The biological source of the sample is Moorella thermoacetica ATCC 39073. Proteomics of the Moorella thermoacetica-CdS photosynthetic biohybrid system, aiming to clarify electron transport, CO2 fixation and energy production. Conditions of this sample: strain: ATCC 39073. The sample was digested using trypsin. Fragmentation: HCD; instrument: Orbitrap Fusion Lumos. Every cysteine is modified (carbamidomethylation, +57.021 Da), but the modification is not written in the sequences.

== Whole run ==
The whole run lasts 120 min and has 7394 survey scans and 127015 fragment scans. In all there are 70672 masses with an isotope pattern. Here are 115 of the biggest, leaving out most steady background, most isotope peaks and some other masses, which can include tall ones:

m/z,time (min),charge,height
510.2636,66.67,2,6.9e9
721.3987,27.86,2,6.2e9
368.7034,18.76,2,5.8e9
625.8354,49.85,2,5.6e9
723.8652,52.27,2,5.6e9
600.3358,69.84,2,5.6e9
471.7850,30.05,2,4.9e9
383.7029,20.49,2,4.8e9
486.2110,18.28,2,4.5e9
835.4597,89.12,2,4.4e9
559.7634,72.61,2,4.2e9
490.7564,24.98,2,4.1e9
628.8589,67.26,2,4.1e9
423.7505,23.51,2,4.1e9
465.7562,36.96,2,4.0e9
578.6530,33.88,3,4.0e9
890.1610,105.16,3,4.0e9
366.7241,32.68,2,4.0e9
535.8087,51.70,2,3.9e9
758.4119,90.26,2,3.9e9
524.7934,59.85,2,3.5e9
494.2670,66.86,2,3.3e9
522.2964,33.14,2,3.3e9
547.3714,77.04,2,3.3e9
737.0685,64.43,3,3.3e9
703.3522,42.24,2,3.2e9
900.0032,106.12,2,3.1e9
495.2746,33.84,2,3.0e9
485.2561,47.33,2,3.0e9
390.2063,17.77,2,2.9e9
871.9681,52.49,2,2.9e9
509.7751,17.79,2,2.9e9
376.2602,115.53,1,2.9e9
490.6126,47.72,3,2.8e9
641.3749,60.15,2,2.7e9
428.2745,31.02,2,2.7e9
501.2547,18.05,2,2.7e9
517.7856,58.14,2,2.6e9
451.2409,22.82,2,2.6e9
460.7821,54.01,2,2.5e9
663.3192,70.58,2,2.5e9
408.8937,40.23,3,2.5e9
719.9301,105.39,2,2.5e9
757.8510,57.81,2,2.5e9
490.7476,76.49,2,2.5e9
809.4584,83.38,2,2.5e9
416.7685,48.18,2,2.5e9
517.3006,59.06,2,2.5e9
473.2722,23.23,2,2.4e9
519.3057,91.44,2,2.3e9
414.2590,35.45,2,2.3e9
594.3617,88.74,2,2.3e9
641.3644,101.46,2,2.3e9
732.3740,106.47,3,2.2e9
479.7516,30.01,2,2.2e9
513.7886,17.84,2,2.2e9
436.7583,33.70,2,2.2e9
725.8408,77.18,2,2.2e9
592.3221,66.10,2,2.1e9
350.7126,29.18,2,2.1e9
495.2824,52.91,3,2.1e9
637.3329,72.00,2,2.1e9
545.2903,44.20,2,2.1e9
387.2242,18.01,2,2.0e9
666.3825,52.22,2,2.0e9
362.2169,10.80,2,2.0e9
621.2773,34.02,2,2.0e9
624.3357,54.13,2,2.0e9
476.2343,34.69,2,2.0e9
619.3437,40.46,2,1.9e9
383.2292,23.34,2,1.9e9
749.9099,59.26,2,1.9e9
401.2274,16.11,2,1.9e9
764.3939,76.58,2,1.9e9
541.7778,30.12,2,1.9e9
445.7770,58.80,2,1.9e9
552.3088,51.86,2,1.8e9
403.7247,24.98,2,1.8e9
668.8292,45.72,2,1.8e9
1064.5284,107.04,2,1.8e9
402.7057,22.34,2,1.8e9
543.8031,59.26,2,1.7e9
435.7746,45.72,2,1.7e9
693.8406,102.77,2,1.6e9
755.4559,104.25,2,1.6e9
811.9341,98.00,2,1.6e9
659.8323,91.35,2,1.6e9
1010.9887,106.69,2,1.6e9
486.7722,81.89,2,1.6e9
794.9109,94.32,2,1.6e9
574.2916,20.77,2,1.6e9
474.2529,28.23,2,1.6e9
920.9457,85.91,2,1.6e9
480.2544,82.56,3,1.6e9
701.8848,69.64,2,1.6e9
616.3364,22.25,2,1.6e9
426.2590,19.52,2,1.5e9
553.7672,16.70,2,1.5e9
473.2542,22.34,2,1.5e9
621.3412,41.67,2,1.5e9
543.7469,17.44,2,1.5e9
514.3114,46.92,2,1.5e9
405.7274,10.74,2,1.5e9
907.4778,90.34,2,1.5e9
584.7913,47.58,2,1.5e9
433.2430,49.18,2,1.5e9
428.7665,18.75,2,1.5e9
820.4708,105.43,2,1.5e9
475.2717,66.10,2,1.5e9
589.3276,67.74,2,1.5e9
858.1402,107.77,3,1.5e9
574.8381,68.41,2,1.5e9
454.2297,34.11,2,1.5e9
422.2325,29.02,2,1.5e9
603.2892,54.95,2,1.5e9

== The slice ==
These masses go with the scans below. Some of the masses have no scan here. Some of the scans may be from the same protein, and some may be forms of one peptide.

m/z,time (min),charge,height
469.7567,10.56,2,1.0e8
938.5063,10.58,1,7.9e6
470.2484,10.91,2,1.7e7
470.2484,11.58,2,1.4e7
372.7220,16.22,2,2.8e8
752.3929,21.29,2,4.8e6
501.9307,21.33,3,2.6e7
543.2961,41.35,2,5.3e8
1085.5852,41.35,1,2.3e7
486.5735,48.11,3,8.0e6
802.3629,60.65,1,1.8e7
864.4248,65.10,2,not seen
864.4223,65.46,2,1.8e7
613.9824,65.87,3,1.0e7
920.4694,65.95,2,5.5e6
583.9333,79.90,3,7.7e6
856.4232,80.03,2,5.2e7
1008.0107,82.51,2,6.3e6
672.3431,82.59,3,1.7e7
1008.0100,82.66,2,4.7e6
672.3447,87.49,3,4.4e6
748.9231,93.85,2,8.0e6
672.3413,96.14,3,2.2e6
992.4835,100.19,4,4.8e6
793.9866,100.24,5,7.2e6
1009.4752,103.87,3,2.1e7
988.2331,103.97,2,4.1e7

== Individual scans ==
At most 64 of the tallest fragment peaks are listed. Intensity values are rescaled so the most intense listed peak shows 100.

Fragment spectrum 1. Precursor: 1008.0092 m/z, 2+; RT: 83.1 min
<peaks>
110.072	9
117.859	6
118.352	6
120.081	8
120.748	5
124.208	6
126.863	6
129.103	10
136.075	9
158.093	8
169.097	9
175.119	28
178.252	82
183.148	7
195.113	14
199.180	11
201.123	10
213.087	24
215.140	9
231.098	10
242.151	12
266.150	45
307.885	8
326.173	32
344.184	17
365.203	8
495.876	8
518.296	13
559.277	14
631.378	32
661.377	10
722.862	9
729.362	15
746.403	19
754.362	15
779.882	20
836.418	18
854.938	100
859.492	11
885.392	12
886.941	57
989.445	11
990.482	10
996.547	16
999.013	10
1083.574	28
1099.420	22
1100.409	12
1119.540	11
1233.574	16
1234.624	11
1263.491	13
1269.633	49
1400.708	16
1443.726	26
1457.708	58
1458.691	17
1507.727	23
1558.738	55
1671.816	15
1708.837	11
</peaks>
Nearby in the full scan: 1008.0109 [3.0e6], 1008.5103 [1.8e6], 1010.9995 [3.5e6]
Likeliest peptide: ETILTGMGESHLDITLER
ID confidence: 0.99
Labelled peaks: 175.12: y1, 518.30: y4, 631.38: y5, 746.40: y6, 859.49: y7, 996.55: y8, 1083.57: y9, 1400.71: y12, 1457.71: y13, 729.36: y13++, 1558.74: y14, 779.88: y14++, 1671.82: y15, 836.42: y15++, 231.10: b2, 344.18: b3, 1269.63: b12, 158.09: y1-NH3, 213.09: b2-H2O, 326.17: b3-H2O, 999.01: parent-H2O++, 215.14: int(TI), 110.07: imm H

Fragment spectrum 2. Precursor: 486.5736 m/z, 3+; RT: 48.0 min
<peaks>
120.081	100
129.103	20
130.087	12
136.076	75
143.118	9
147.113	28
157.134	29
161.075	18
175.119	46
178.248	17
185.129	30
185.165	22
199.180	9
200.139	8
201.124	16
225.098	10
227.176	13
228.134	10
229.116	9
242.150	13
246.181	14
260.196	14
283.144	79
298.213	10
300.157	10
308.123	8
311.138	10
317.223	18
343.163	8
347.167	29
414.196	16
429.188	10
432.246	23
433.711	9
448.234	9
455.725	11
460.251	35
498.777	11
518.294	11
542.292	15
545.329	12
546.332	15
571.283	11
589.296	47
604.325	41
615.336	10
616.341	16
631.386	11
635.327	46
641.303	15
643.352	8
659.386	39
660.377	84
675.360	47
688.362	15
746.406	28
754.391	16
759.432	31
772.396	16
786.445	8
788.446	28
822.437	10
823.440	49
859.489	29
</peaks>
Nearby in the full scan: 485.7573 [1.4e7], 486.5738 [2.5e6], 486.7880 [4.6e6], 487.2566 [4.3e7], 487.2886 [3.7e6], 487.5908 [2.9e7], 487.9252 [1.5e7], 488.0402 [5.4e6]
Against scan 1, this peptide measures about 557.30 Da lighter. Recurring here: scan 1's y1, y4, y6 and y7.
Likeliest peptide: GMGESHLDITLER
ID confidence: 0.90
Labelled peaks: 175.12: y1, 518.29: y4, 746.41: y6, 859.49: y7, 498.78: y8++, 542.29: y9++, 635.33: y11++, 161.08: a2

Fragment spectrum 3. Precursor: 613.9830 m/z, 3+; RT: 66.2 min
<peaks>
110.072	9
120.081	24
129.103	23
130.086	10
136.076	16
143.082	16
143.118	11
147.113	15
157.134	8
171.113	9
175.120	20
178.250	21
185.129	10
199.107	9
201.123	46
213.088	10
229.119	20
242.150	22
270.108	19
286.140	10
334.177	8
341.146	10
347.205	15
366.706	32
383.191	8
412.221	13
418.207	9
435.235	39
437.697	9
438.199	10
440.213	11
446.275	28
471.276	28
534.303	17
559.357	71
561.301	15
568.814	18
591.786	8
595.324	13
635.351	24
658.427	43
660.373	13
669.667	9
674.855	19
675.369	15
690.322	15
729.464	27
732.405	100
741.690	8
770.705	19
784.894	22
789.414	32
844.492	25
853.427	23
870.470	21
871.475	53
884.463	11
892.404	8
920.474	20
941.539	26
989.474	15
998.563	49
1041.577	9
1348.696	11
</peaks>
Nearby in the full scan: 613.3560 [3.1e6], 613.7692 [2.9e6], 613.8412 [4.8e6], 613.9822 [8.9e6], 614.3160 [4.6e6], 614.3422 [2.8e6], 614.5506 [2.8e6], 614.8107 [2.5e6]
Likeliest peptide: KFGVEVEMSTPTVPYR
ID confidence: 0.99
Labelled peaks: 175.12: y1, 435.24: y3, 534.30: y4, 635.35: y5, 732.41: y6, 366.71: y6++, 561.30: b5, 660.37: b6, 789.41: b7, 418.21: y3-NH3, 989.47: b9-H2O, 920.47: parent++, 120.08: imm F, 136.08: imm Y
Likely interfering peptide: DLGPDAVIVATR/2 at m/z 613.84, with 229.12: b2, 286.14: b3, 347.21: y3, 383.19: b4, 446.28: y4, 559.36: y5, 658.43: y6, 729.46: y7, 844.49: y8, 941.54: y9, 998.56: y10

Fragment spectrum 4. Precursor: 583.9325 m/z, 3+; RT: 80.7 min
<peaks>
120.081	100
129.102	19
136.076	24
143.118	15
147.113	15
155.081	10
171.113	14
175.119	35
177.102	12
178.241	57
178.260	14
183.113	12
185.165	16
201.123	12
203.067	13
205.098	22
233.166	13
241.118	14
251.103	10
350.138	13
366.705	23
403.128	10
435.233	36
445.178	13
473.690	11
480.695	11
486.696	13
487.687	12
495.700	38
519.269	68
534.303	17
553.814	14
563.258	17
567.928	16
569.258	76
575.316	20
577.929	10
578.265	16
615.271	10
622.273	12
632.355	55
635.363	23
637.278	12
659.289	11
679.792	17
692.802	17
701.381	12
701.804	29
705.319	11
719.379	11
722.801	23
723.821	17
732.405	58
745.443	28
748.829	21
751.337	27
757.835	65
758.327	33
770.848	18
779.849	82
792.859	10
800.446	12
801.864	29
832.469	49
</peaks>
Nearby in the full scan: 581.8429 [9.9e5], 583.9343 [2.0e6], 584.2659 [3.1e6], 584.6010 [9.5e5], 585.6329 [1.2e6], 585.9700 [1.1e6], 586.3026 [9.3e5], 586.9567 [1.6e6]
Relative to scan 3, this peptide measures about 90.15 Da lighter. Recurring here: scan 3's y1, y3, y4, y5, y6 and y6++.
Likeliest peptide: FGVEVEMSTPTVPYR with a calcium ion in place of two protons (+37.947 Da); the site is not settled
ID confidence: 0.90
Labelled peaks: 175.12: y1, 435.23: y3, 534.30: y4, 635.36: y5, 732.41: y6, 366.71: y6++, 659.29: y11++, 723.82: y12++, 801.86: y14++, 205.10: b2, 792.86: y14-H2O++, 177.10: a2, 577.93: parent-H2O+++, 578.27: parent-NH3+++, 120.08: imm F, 136.08: imm Y

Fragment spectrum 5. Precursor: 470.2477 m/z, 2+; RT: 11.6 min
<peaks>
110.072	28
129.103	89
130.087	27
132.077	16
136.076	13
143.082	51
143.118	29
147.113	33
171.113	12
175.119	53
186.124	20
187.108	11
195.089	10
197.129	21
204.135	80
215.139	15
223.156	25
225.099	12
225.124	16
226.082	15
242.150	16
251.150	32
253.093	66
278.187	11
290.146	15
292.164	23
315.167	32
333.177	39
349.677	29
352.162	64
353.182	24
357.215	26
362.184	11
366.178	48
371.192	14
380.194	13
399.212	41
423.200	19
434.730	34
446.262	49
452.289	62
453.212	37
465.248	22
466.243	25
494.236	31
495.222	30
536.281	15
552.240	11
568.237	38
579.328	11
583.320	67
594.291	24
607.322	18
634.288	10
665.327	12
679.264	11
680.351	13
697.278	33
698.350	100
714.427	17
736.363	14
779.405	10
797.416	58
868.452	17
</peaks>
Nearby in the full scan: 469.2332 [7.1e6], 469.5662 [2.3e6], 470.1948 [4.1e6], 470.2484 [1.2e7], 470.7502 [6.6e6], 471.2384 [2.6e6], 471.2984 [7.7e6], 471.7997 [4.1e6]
Likeliest peptide: AAVN(+0.98)HIEGK
ID confidence: 0.99
Labelled peaks: 147.11: y1, 204.14: y2, 333.18: y3, 446.26: y4, 583.32: y5, 292.16: y5++, 698.35: y6, 349.68: y6++, 797.42: y7, 399.21: y7++, 868.45: y8, 434.73: y8++, 143.08: b2, 242.15: b3, 494.24: b5, 607.32: b6, 736.36: b7, 129.10: y1-H2O, 130.09: y1-NH3, 186.12: y2-H2O, 187.11: y2-NH3, 315.17: y3-H2O, 779.41: y7-H2O, 466.24: a5, 579.33: a6, 143.12: int(AV-CO), 171.11: int(AV), 223.16: int(HI-CO), 225.10: int(N(+0.98)H-CO), 251.15: int(HI), 253.09: int(N(+0.98)H), 352.16: int(VN(+0.98)H), 362.18: int(HIE-H2O), 366.18: int(N(+0.98)HI), 380.19: int(HIE), 423.20: int(AVN(+0.98)H), 465.25: int(VN(+0.98)HI), 495.22: int(N(+0.98)HIE), 110.07: imm H

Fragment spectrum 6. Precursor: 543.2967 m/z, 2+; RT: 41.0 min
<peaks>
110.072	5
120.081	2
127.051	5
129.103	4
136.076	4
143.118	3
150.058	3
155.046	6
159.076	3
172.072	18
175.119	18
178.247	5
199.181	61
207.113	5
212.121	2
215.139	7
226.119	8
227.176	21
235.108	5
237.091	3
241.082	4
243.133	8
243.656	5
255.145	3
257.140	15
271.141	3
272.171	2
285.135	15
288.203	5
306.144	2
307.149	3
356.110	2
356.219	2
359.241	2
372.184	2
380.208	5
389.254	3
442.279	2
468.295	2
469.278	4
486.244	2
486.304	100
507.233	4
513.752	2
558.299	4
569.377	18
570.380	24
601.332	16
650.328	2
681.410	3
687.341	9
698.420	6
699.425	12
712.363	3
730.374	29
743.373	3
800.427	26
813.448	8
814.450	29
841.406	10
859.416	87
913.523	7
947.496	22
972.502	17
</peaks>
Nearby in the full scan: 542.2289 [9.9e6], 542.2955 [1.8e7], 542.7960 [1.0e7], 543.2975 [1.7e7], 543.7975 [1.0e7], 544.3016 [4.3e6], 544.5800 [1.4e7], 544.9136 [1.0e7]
Likeliest peptide: LLEEDPTLR
ID confidence: 0.99
Labelled peaks: 175.12: y1, 288.20: y2, 389.25: y3, 486.30: y4, 243.66: y4++, 601.33: y5, 730.37: y6, 859.42: y7, 972.50: y8, 227.18: b2, 356.22: b3, 468.30: y4-H2O, 469.28: y4-NH3, 712.36: y6-H2O, 841.41: y7-H2O, 199.18: a2, 215.14: int(TL), 243.13: int(LE)
Likely interfering peptide: GNVDEPLAIR/2 at m/z 542.29, with 172.07: b2, 271.14: b3, 359.24: y3, 569.38: y5, 698.42: y6, 813.45: y7

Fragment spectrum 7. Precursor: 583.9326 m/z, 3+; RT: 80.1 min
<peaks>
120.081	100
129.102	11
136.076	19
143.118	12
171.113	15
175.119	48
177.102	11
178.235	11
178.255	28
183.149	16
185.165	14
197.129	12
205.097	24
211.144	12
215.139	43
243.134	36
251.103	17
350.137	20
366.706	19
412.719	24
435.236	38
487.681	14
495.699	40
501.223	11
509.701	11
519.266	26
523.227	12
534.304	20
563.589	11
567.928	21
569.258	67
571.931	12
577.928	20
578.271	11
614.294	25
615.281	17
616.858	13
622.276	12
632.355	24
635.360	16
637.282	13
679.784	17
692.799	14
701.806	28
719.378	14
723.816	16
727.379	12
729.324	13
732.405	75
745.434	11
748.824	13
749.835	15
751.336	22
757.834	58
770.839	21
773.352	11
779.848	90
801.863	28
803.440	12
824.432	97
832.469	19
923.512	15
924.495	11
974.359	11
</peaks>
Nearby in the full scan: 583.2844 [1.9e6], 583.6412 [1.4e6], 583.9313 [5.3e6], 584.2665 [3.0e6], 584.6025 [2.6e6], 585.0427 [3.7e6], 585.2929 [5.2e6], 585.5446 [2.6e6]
The same precursor as scan 4. The peaks in common include that scan's b2, y1, y3, y4, y6, y6++, y12++ and y14++.
Likeliest peptide: FGVEVEMSTPTVPYR with a calcium ion in place of two protons (+37.947 Da) (unlocalised)
ID confidence: 0.90
Labelled peaks: 175.12: y1, 435.24: y3, 534.30: y4, 732.41: y6, 366.71: y6++, 723.82: y12++, 773.35: y13++, 801.86: y14++, 205.10: b2, 177.10: a2, 577.93: parent-H2O+++, 120.08: imm F, 136.08: imm Y

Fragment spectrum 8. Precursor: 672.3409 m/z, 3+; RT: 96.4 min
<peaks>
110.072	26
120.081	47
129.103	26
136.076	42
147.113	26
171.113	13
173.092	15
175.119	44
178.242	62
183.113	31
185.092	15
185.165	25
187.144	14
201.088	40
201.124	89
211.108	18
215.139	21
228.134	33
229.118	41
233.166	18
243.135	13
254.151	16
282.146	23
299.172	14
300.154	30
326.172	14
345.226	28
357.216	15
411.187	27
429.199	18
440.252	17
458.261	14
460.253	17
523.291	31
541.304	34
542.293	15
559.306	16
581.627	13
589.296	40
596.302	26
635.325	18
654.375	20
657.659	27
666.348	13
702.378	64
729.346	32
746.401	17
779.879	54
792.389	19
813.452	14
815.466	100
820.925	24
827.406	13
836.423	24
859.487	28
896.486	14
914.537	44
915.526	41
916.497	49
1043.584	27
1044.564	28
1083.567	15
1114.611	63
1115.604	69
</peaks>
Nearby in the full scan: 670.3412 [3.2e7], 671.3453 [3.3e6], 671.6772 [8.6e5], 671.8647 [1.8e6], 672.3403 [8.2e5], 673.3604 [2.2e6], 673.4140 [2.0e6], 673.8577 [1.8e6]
Same neutral mass as scan 1, at another charge, but 13 min later. The peaks in common include that scan's y1, y6, y7, y9, y13++, y14++ and y15++.
Likeliest peptide: ETILTGMGESHLDITLER
ID confidence: 0.90
Labelled peaks: 175.12: y1, 746.40: y6, 859.49: y7, 1083.57: y9, 542.29: y9++, 635.33: y11++, 729.35: y13++, 779.88: y14++, 836.42: y15++, 827.41: y15-H2O++, 326.17: b3-H2O, 666.35: parent-H2O+++, 110.07: imm H
Likely interfering peptide: EVAEVLLEDLGR/2 at m/z 671.87, with 229.12: b2, 300.15: b3, 345.23: y3, 429.20: b4, 460.25: y4, 589.30: y5, 702.38: y6, 815.47: y7, 1114.61: y10

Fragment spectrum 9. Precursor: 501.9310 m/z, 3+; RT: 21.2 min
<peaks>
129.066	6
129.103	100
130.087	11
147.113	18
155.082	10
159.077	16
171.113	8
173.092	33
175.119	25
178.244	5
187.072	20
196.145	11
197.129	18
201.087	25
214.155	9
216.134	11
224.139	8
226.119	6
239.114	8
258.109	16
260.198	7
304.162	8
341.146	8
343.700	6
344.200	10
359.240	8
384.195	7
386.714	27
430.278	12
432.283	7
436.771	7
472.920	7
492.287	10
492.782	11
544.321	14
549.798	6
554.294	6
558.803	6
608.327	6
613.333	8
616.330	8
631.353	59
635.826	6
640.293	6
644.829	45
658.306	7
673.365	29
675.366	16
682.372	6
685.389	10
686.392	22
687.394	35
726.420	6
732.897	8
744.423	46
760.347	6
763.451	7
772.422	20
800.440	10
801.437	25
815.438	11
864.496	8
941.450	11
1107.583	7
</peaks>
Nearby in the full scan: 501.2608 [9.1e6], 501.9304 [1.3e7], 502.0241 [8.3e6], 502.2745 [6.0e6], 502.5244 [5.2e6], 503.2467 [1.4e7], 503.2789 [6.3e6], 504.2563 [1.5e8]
Likeliest peptide: SKGDEDKLSNALAR
ID confidence: 0.99
Labelled peaks: 175.12: y1, 359.24: y3, 430.28: y4, 544.32: y5, 631.35: y6, 436.77: y8++, 558.80: y10++, 644.83: y12++, 472.92: y13+++, 216.13: b2, 760.35: b7, 726.42: y7-H2O, 549.80: y10-H2O++, 635.83: y12-H2O++
Likely interfering peptide: QIVAETGAKPTHPGADTALK/4 at m/z 502.02, with 147.11: y1, 260.20: y2, 432.28: y4, 675.37: y7, 772.42: y8, 1107.58: y11

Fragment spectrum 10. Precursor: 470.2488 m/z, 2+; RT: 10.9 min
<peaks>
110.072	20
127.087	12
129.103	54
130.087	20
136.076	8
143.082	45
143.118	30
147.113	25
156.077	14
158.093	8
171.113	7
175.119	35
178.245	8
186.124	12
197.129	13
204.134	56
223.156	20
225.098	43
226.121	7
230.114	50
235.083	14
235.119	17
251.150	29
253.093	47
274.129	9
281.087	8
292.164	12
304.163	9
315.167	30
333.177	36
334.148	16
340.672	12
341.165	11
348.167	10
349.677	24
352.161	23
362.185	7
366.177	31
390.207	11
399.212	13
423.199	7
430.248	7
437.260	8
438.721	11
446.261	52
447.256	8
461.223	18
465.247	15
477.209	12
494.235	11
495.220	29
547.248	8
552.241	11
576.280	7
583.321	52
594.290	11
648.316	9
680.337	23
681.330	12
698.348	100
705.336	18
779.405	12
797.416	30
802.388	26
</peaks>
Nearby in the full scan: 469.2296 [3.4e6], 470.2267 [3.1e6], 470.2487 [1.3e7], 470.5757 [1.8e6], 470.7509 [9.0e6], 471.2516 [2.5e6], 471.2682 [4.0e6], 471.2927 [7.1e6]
Same precursor as scan 5. The peaks in common include scan 5's y3, y4, y5, y5++, y6, y6++, y7 and y7++.
Likeliest peptide: AAVN(+0.98)HIEGK
ID confidence: 0.99
Labelled peaks: 147.11: y1, 204.13: y2, 333.18: y3, 446.26: y4, 583.32: y5, 292.16: y5++, 698.35: y6, 349.68: y6++, 797.42: y7, 399.21: y7++, 143.08: b2, 494.24: b5, 304.16: b6++, 129.10: y1-H2O, 130.09: y1-NH3, 186.12: y2-H2O, 315.17: y3-H2O, 680.34: y6-H2O, 340.67: y6-H2O++, 341.17: y6-NH3++, 779.41: y7-H2O, 390.21: y7-H2O++, 477.21: b5-NH3, 143.12: int(AV-CO), 171.11: int(AV), 223.16: int(HI-CO), 225.10: int(N(+0.98)H-CO), 251.15: int(HI), 253.09: int(N(+0.98)H), 352.16: int(VN(+0.98)H), 366.18: int(N(+0.98)HI), 423.20: int(AVN(+0.98)H), 465.25: int(VN(+0.98)HI), 495.22: int(N(+0.98)HIE), 110.07: imm H

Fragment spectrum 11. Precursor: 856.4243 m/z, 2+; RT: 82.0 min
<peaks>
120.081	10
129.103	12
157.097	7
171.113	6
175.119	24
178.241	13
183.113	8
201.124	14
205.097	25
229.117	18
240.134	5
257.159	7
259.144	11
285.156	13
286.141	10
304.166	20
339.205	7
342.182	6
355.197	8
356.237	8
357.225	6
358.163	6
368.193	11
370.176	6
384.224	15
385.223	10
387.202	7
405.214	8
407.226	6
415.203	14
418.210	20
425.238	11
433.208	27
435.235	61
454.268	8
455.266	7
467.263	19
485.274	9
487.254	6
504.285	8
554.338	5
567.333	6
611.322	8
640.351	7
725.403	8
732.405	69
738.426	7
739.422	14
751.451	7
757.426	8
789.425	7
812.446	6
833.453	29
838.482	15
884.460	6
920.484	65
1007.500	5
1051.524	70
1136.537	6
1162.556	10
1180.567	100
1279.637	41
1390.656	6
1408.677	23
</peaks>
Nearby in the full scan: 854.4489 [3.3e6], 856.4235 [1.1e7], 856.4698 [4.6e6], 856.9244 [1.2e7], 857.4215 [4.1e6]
Compared with scan 4, the neutral mass is about 37.94 Da lighter. Shared peaks include scan 4's b2, y1, y3 and y6.
Likeliest peptide: FGVEVEMSTPTVPYR
ID confidence: 0.99
Labelled peaks: 175.12: y1, 435.24: y3, 732.41: y6, 833.45: y7, 920.48: y8, 1051.52: y9, 1180.57: y10, 1279.64: y11, 1408.68: y12, 205.10: b2, 304.17: b3, 433.21: b4, 418.21: y3-NH3, 1162.56: y10-H2O, 405.21: a4, 129.10: int(GV-CO), 157.10: int(GV), 183.11: int(TV-H2O), 201.12: int(TV), 229.12: int(VE), 286.14: int(GVE), 358.16: int(EVE), 120.08: imm F

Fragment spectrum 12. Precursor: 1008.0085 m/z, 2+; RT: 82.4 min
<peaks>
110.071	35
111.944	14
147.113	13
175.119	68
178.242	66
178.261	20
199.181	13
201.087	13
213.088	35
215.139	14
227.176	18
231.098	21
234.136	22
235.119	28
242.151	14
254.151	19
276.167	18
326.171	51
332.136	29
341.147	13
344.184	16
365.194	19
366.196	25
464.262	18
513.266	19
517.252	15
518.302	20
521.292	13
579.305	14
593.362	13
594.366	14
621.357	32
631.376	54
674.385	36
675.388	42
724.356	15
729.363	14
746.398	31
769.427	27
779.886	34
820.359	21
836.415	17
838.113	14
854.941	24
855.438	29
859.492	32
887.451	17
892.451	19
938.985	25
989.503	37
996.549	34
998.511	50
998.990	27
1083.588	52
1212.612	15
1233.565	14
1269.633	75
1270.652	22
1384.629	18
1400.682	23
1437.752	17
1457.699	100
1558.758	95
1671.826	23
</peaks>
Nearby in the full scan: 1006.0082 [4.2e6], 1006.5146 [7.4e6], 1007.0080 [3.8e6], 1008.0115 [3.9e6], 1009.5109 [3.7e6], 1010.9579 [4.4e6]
Same precursor as scan 1. Shared peaks include scan 1's y9, y12, y13, y13++, y14, y14++, y15 and y15++.
Likeliest peptide: ETILTGMGESHLDITLER
ID confidence: 0.99
Labelled peaks: 175.12: y1, 518.30: y4, 631.38: y5, 746.40: y6, 859.49: y7, 996.55: y8, 1083.59: y9, 1212.61: y10, 1400.68: y12, 1457.70: y13, 729.36: y13++, 1558.76: y14, 779.89: y14++, 1671.83: y15, 836.42: y15++, 231.10: b2, 344.18: b3, 1269.63: b12, 1384.63: b13, 213.09: b2-H2O, 326.17: b3-H2O, 998.99: parent-H2O++, 199.18: int(IL-CO), 215.14: int(TI), 227.18: int(IL), 110.07: imm H

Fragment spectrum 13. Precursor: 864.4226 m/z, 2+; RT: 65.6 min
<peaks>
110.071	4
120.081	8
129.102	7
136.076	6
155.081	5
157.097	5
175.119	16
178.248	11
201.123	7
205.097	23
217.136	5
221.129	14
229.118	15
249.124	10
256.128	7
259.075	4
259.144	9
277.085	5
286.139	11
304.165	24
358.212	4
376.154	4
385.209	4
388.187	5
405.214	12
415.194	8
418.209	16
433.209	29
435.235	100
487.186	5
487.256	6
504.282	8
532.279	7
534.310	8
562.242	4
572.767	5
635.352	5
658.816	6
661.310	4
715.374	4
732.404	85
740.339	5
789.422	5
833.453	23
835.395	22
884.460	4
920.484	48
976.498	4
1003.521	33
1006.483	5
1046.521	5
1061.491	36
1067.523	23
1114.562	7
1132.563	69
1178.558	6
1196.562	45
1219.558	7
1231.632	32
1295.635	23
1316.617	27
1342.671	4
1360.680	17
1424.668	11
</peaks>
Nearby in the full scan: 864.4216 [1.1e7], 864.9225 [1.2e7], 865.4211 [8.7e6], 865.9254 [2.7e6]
Compared with scan 11, the neutral mass is about 16.00 Da heavier. Recurring here: that scan's b2, b3, b4, y1, y3, y6, y7 and y8. Moved by the same mass: that scan's y9 to 1067.52, y10 to 1196.56, y11 to 1295.64, y12 to 1424.67.
Likeliest peptide: FGVEVEM(+15.99)STPTVPYR
ID confidence: 0.99
Labelled peaks: 175.12: y1, 435.24: y3, 534.31: y4, 635.35: y5, 732.40: y6, 833.45: y7, 920.48: y8, 1067.52: y9, 1196.56: y10, 1295.64: y11, 1424.67: y12, 205.10: b2, 304.17: b3, 433.21: b4, 532.28: b5, 418.21: y3-NH3, 715.37: y6-NH3, 1003.52: y9-CH4SO, 1132.56: y10-CH4SO, 1178.56: y10-H2O, 1231.63: y11-CH4SO, 1360.68: y12-CH4SO, 415.19: b4-H2O, 405.21: a4, 504.28: a5, 129.10: int(GV-CO), 157.10: int(GV), 201.12: int(TV), 229.12: int(VE), 259.08: int(EM(+15.99)-H2O), 277.09: int(EM(+15.99)), 286.14: int(GVE), 376.15: int(VEM(+15.99)), 385.21: int(GVEV), 120.08: imm F, 136.08: imm Y

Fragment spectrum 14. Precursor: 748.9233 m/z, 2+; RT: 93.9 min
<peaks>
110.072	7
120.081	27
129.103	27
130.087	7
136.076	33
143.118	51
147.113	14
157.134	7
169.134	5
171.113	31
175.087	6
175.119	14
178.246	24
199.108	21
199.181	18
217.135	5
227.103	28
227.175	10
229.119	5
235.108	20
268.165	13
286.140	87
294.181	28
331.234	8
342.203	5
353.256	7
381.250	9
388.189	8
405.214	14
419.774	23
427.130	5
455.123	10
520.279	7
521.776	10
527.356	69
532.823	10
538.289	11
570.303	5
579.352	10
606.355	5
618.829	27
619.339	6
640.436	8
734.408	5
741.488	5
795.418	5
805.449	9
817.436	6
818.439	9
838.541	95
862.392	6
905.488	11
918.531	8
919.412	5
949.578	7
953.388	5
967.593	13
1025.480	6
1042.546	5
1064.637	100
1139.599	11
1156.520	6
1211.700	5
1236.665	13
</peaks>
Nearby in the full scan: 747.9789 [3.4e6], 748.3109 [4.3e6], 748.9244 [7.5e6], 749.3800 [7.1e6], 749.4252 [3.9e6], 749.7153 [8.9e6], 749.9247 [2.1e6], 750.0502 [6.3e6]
Likeliest peptide: GIDFPEPTLPVAIK
ID confidence: 0.99
Labelled peaks: 147.11: y1, 331.23: y3, 527.36: y5, 640.44: y6, 741.49: y7, 838.54: y8, 419.77: y8++, 1064.64: y10, 532.82: y10++, 1211.70: y11, 606.36: y11++, 171.11: b2, 286.14: b3, 129.10: y1-H2O, 130.09: y1-NH3, 949.58: y9-H2O, 143.12: a2, 199.11: int(PT), 227.10: int(PE), 229.12: int(ID), 268.17: int(PVA), 381.25: int(LPVA), 538.29: int(PEPTL), 579.35: int(PTLPVA), 120.08: imm F

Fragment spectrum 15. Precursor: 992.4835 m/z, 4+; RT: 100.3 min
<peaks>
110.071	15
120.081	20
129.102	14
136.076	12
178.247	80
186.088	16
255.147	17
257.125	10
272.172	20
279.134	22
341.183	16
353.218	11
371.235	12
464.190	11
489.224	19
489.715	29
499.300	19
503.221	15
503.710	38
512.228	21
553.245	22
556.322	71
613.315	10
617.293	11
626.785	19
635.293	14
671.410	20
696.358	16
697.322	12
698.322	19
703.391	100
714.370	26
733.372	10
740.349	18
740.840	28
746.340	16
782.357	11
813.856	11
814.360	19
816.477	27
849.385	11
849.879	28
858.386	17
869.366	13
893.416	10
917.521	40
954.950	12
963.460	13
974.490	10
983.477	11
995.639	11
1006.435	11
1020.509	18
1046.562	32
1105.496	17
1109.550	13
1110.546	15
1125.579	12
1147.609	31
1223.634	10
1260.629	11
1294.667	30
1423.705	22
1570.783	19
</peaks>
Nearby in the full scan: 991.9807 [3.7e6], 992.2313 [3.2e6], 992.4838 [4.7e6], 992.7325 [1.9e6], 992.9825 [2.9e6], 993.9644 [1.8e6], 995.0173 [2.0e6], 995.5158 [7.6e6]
Likeliest peptide: QTGGHGQYGHVFIDM(+15.99)APLPDKEFEFTETIFGGAVPR picked at isotope +2
ID confidence: 0.90
Labelled peaks: 272.17: y2, 371.24: y3, 499.30: y5, 556.32: y6, 703.39: y7, 816.48: y8, 917.52: y9, 1046.56: y10, 1147.61: y11, 1294.67: y12, 1423.71: y13, 1570.78: y14, 1020.51: y18++, 1125.58: y20++, 512.23: b10++, 635.29: b12++, 858.39: b16++, 963.46: b18++, 255.15: y2-NH3, 464.19: b5-NH3, 869.37: b9-NH3, 503.22: b10-H2O++, 503.71: b10-NH3++, 1105.50: b11-NH3, 553.25: b11-NH3++, 626.79: b12-NH3++, 740.35: b14-H2O++, 740.84: b14-NH3++, 813.86: b15-H2O++, 814.36: b15-NH3++, 849.39: b16-H2O++, 849.88: b16-NH3++, 954.95: b18-NH3++, 186.09: int(GQ), 341.18: int(PDK), 617.29: int(PDKEF), 746.34: int(PDKEFE), 110.07: imm H, 120.08: imm F, 136.08: imm Y

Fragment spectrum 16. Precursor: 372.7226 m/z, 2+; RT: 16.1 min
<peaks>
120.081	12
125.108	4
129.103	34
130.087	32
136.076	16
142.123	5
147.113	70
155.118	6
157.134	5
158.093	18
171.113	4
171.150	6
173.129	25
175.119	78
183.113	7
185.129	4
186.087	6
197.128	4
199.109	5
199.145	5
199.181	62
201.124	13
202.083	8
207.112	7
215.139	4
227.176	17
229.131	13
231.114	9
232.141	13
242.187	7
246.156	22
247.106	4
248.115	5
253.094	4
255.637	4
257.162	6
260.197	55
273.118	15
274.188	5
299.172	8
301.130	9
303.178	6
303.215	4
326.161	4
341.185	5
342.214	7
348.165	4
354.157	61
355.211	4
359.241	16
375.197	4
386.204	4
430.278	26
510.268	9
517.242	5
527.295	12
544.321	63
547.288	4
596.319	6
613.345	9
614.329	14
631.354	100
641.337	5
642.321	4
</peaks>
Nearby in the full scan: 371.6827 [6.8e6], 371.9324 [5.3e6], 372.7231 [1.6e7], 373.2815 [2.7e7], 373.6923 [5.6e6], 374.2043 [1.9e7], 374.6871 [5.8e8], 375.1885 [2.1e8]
Relative to scan 9, this peptide measures about 759.34 Da lighter. The peaks in common include that scan's y1, y3, y4, y5 and y6.
Likeliest peptide: LSNALAR
ID confidence: 0.99
Labelled peaks: 175.12: y1, 246.16: y2, 359.24: y3, 430.28: y4, 544.32: y5, 631.35: y6, 201.12: b2, 386.20: b4, 158.09: y1-NH3, 229.13: y2-NH3, 342.21: y3-NH3, 527.30: y5-NH3, 613.35: y6-H2O, 614.33: y6-NH3, 183.11: b2-H2O, 173.13: a2, 157.13: int(AL-CO), 185.13: int(AL), 186.09: int(NA), 202.08: int(SN), 273.12: int(SNA), 299.17: int(NAL)

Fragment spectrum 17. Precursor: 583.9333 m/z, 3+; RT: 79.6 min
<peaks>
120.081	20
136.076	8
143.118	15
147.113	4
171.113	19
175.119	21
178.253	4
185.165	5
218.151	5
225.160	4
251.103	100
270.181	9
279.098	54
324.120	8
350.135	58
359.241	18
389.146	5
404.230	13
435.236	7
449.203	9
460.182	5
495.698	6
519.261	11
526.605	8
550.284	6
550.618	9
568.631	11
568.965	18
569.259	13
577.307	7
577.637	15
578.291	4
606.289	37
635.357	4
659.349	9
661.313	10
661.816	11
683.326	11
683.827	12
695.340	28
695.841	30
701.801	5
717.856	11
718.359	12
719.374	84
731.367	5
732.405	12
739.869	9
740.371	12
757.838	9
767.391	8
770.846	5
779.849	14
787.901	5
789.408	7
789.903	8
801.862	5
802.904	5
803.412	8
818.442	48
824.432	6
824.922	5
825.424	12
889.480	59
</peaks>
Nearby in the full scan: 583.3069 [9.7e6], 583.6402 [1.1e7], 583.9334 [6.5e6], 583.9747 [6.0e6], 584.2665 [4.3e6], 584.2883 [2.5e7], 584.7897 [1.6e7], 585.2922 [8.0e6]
Likeliest peptide: FGVEVEMSTPTVPYR + a potassium ion in place of a proton (+37.956 Da) (site open)
ID confidence: 0.35
Labelled peaks: 175.12: y1, 435.24: y3, 635.36: y5, 732.41: y6, 801.86: y14++, 120.08: imm F, 136.08: imm Y

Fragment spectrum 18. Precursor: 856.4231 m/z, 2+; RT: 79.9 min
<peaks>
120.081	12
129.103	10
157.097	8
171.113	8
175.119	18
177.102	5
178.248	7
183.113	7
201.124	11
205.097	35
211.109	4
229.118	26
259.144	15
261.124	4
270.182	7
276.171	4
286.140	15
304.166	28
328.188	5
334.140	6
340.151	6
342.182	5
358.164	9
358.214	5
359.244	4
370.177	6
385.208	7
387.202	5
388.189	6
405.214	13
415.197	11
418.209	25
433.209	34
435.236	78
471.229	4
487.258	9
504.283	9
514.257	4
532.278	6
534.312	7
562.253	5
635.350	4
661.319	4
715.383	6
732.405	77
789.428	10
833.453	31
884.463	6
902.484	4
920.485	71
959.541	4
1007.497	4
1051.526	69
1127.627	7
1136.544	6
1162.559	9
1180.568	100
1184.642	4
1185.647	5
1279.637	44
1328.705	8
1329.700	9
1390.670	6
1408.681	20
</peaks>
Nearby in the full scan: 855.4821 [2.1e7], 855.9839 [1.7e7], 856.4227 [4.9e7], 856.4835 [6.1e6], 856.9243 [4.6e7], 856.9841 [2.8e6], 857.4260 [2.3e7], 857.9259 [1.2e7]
Same precursor as scan 11, but 2 min earlier. The peaks in common include scan 11's y3, y6, y7, y8, y9, y10, y11 and y12.
Likeliest peptide: FGVEVEMSTPTVPYR
ID confidence: 0.99
Labelled peaks: 175.12: y1, 435.24: y3, 635.35: y5, 732.41: y6, 833.45: y7, 920.49: y8, 1051.53: y9, 1180.57: y10, 1279.64: y11, 1408.68: y12, 205.10: b2, 304.17: b3, 433.21: b4, 532.28: b5, 661.32: b6, 418.21: y3-NH3, 715.38: y6-NH3, 1162.56: y10-H2O, 1390.67: y12-H2O, 415.20: b4-H2O, 177.10: a2, 276.17: a3, 405.21: a4, 504.28: a5, 129.10: int(GV-CO), 157.10: int(GV), 183.11: int(TV-H2O), 201.12: int(TV), 211.11: int(VE-H2O), 229.12: int(VE), 261.12: int(PY), 286.14: int(GVE), 328.19: int(VEV), 340.15: int(EVE-H2O), 358.16: int(EVE), 385.21: int(GVEV), 120.08: imm F

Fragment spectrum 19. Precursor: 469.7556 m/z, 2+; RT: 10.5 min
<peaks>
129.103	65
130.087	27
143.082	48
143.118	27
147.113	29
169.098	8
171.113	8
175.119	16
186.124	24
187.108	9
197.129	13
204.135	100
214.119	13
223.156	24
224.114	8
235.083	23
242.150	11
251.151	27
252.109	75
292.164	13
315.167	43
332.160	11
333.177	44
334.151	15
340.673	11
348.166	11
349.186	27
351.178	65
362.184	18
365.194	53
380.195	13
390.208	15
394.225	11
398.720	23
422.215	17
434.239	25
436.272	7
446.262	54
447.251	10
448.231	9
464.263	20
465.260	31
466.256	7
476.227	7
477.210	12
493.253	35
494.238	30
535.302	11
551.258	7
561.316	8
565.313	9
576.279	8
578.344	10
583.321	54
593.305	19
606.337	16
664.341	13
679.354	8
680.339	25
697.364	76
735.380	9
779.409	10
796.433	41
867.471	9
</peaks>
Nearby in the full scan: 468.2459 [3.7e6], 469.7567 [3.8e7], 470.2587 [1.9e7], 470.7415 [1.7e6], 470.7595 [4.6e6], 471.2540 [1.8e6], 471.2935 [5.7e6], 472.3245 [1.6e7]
Relative to scan 5, this peptide measures about 0.98 Da lighter. Shared peaks include that scan's b2, b3, y1, y2, y3, y4, y5 and y5++. Shifted by that mass, divided by the ion's charge: scan 5's b5 to 493.25, b6 to 606.34, b7 to 735.38, y6 to 697.36, y6++ to 349.19.
Likeliest peptide: AAVNHIEGK
ID confidence: 0.99
Labelled peaks: 147.11: y1, 204.14: y2, 333.18: y3, 446.26: y4, 583.32: y5, 292.16: y5++, 697.36: y6, 349.19: y6++, 796.43: y7, 398.72: y7++, 867.47: y8, 434.24: y8++, 143.08: b2, 242.15: b3, 493.25: b5, 606.34: b6, 735.38: b7, 129.10: y1-H2O, 130.09: y1-NH3, 186.12: y2-H2O, 187.11: y2-NH3, 315.17: y3-H2O, 565.31: y5-H2O, 679.35: y6-H2O, 680.34: y6-NH3, 340.67: y6-NH3++, 779.41: y7-NH3, 390.21: y7-NH3++, 476.23: b5-NH3, 465.26: a5, 578.34: a6, 143.12: int(AV-CO), 171.11: int(AV), 214.12: int(VN), 223.16: int(HI-CO), 224.11: int(NH-CO), 251.15: int(HI), 252.11: int(NH), 351.18: int(VNH), 362.18: int(HIE-H2O), 365.19: int(NHI), 380.20: int(HIE), 422.22: int(AVNH), 464.26: int(VNHI), 494.24: int(NHIE)

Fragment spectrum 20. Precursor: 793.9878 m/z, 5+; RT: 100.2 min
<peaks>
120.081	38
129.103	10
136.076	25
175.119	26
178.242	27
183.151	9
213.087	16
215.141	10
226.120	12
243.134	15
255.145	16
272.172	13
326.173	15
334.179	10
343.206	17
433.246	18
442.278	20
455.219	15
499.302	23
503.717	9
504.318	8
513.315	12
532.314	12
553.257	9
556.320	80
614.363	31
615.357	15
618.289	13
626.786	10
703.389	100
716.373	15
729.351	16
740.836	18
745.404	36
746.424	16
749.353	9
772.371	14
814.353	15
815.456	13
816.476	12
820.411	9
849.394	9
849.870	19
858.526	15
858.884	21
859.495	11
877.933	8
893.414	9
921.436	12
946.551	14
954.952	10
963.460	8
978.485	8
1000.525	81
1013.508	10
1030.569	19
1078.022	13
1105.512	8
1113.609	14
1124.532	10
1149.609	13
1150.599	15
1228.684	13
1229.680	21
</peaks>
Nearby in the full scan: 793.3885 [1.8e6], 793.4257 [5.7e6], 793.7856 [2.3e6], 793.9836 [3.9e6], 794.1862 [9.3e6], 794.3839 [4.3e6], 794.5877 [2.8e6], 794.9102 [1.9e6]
Likeliest peptide: QTGGHGQYGHVFIDM(+15.99)APLPDKEFEFTETIFGGAVPR picked at isotope +1
ID confidence: 0.90
Labelled peaks: 175.12: y1, 272.17: y2, 442.28: y4, 499.30: y5, 556.32: y6, 703.39: y7, 816.48: y8, 749.35: b14++, 963.46: b18++, 255.15: y2-NH3, 213.09: b2-NH3, 503.72: b10-NH3++, 626.79: b12-NH3++, 740.84: b14-NH3++, 814.35: b15-NH3++, 849.87: b16-NH3++, 954.95: b18-NH3++, 1124.53: b21-H2O++, 215.14: int(TI), 326.17: int(LPD), 120.08: imm F, 136.08: imm Y

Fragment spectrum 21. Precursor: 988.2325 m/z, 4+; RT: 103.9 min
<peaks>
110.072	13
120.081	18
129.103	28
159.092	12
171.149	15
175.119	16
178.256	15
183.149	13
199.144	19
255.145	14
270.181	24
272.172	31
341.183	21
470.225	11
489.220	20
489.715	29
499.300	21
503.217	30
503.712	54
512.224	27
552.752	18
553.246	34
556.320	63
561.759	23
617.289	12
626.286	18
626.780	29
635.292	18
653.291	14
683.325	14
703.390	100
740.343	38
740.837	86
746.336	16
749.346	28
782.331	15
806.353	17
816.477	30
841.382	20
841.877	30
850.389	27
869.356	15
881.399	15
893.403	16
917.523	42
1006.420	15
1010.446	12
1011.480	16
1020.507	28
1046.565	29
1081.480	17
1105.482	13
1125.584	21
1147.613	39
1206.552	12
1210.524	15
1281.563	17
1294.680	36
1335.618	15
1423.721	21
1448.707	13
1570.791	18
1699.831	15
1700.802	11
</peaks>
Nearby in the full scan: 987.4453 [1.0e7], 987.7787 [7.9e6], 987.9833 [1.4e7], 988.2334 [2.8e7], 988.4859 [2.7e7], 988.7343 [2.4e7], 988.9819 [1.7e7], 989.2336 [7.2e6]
Likeliest peptide: QTGGHGQYGHVFIDMAPLPDKEFEFTETIFGGAVPR picked at isotope +1
ID confidence: 0.99
Labelled peaks: 175.12: y1, 272.17: y2, 499.30: y5, 556.32: y6, 703.39: y7, 816.48: y8, 917.52: y9, 1046.57: y10, 1147.61: y11, 1294.68: y12, 1423.72: y13, 1570.79: y14, 1699.83: y15, 1020.51: y18++, 1125.58: y20++, 512.22: b10++, 561.76: b11++, 635.29: b12++, 749.35: b14++, 850.39: b16++, 255.15: y2-NH3, 869.36: b9-NH3, 1006.42: b10-NH3, 503.22: b10-H2O++, 503.71: b10-NH3++, 1105.48: b11-NH3, 552.75: b11-H2O++, 553.25: b11-NH3++, 626.29: b12-H2O++, 626.78: b12-NH3++, 683.33: b13-NH3++, 740.34: b14-H2O++, 740.84: b14-NH3++, 806.35: b15-NH3++, 841.38: b16-H2O++, 841.88: b16-NH3++, 341.18: int(PDK), 470.23: int(PDKE), 617.29: int(PDKEF), 746.34: int(PDKEFE), 110.07: imm H, 120.08: imm F

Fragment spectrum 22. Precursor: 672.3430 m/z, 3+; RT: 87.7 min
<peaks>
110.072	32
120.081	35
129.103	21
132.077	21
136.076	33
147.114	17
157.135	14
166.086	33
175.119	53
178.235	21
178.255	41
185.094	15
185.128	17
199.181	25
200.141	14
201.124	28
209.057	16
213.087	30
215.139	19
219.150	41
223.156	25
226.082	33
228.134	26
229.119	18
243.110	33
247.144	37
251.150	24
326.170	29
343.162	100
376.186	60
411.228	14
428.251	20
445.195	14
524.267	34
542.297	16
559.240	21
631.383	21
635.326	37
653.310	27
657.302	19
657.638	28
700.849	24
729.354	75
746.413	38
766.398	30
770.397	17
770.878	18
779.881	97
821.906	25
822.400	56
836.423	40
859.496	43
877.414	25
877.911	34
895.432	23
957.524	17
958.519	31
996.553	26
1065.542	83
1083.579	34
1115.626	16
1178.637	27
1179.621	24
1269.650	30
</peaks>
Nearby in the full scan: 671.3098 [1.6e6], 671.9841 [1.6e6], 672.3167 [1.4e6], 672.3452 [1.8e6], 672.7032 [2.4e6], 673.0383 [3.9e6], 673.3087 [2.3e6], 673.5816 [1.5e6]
Same neutral mass as scan 1, in a different charge state, but 5 min later. Shared peaks include scan 1's y5, y6, y7, y8, y9, y13++, y14++ and y15++.
Likeliest peptide: ETILTGMGESHLDITLER
ID confidence: 0.99
Labelled peaks: 175.12: y1, 631.38: y5, 746.41: y6, 859.50: y7, 996.55: y8, 1083.58: y9, 542.30: y9++, 1269.65: y11, 635.33: y11++, 700.85: y12++, 729.35: y13++, 779.88: y14++, 836.42: y15++, 770.88: y14-H2O++, 213.09: b2-H2O, 326.17: b3-H2O, 110.07: imm H
Likely interfering peptide: NQEPDDHLGLELEFMAR/3 at m/z 671.98, with 243.11: b2, 524.27: y4, 653.31: y5, 766.40: y6, 895.43: y7, 1065.54: y9, 1178.64: y10

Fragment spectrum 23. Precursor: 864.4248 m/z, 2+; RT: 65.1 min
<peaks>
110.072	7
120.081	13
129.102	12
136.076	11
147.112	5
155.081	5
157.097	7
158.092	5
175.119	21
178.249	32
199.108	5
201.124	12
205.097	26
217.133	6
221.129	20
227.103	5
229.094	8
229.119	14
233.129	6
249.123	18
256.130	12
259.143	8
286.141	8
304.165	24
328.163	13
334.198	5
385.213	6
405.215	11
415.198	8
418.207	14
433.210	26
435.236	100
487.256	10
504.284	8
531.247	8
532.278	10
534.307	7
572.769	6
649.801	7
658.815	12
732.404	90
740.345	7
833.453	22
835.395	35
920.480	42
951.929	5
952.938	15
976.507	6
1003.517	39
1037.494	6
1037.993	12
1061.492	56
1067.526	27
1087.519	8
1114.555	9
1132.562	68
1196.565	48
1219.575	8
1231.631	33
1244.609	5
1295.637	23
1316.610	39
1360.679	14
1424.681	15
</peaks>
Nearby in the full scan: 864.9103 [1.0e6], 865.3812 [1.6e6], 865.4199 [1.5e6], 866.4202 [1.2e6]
Same precursor as scan 13. Recurring here: that scan's y4, y6, y7, y8, y9, y10, y11 and y12.
Likeliest peptide: FGVEVEM(+15.99)STPTVPYR
ID confidence: 0.90
Labelled peaks: 175.12: y1, 435.24: y3, 534.31: y4, 732.40: y6, 833.45: y7, 920.48: y8, 1067.53: y9, 1196.57: y10, 1295.64: y11, 1424.68: y12, 205.10: b2, 304.17: b3, 433.21: b4, 532.28: b5, 158.09: y1-NH3, 418.21: y3-NH3, 1003.52: y9-CH4SO, 1132.56: y10-CH4SO, 1231.63: y11-CH4SO, 1360.68: y12-CH4SO, 415.20: b4-H2O, 405.22: a4, 504.28: a5, 129.10: int(GV-CO), 157.10: int(GV), 199.11: int(TP), 201.12: int(TV), 229.12: int(VE), 286.14: int(GVE), 120.08: imm F, 136.08: imm Y

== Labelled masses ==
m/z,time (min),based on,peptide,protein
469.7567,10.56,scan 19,AAVNHIEGK,Elongation factor G (Q2RJD3)
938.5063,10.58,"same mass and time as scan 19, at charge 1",AAVNHIEGK,Elongation factor G (Q2RJD3)
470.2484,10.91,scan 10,AAVN(+0.98)HIEGK,Elongation factor G (Q2RJD3)
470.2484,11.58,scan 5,AAVN(+0.98)HIEGK,Elongation factor G (Q2RJD3)
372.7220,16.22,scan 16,LSNALAR,Elongation factor G (Q2RJD3)
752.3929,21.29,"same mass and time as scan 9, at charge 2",SKGDEDKLSNALAR,Elongation factor G (Q2RJD3)
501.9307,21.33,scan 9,SKGDEDKLSNALAR,Elongation factor G (Q2RJD3)
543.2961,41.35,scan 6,LLEEDPTLR,Elongation factor G (Q2RJD3)
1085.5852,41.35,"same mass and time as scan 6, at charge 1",LLEEDPTLR,Elongation factor G (Q2RJD3)
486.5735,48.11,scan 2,GMGESHLDITLER,Elongation factor G (Q2RJD3)
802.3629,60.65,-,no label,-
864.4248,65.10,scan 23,FGVEVEM(+15.99)STPTVPYR,Elongation factor G (Q2RJD3)
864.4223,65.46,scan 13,FGVEVEM(+15.99)STPTVPYR,Elongation factor G (Q2RJD3)
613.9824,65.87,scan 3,KFGVEVEMSTPTVPYR,Elongation factor G (Q2RJD3)
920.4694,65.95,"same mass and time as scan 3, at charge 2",KFGVEVEMSTPTVPYR,Elongation factor G (Q2RJD3)
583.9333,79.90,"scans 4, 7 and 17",FGVEVEMSTPTVPYR + a calcium ion in place of two protons (+37.947 Da) (site open),Elongation factor G (Q2RJD3)
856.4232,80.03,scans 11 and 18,FGVEVEMSTPTVPYR,Elongation factor G (Q2RJD3)
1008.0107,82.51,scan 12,ETILTGMGESHLDITLER,Elongation factor G (Q2RJD3)
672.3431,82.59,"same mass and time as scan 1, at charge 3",ETILTGMGESHLDITLER,Elongation factor G (Q2RJD3)
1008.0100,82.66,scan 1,ETILTGMGESHLDITLER,Elongation factor G (Q2RJD3)
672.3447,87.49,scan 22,ETILTGMGESHLDITLER,Elongation factor G (Q2RJD3)
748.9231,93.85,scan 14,GIDFPEPTLPVAIK,Elongation factor G (Q2RJD3)
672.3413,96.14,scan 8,ETILTGMGESHLDITLER,Elongation factor G (Q2RJD3)
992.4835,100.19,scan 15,QTGGHGQYGHVFIDM(+15.99)APLPDKEFEFTETIFGGAVPR picked at isotope +2,Elongation factor G (Q2RJD3)
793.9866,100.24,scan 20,QTGGHGQYGHVFIDM(+15.99)APLPDKEFEFTETIFGGAVPR picked at isotope +1,Elongation factor G (Q2RJD3)
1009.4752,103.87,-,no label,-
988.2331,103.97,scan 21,QTGGHGQYGHVFIDMAPLPDKEFEFTETIFGGAVPR picked at isotope +1,Elongation factor G (Q2RJD3)

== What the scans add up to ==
- Scans 1, 2, 3, 4, 5, 6, 7, 8, 9, 10, 11, 12, 13, 14, 15, 16, 18, 19, 20, 21, 22 and 23: 10 peptides of Elongation factor G (Moth_1142, Q2RJD3). These scans cover residues 384-397, 400-422, 431-448, 452-467, 472-480 and 484-519 of its 680 residues. Scan 17 may belong here too.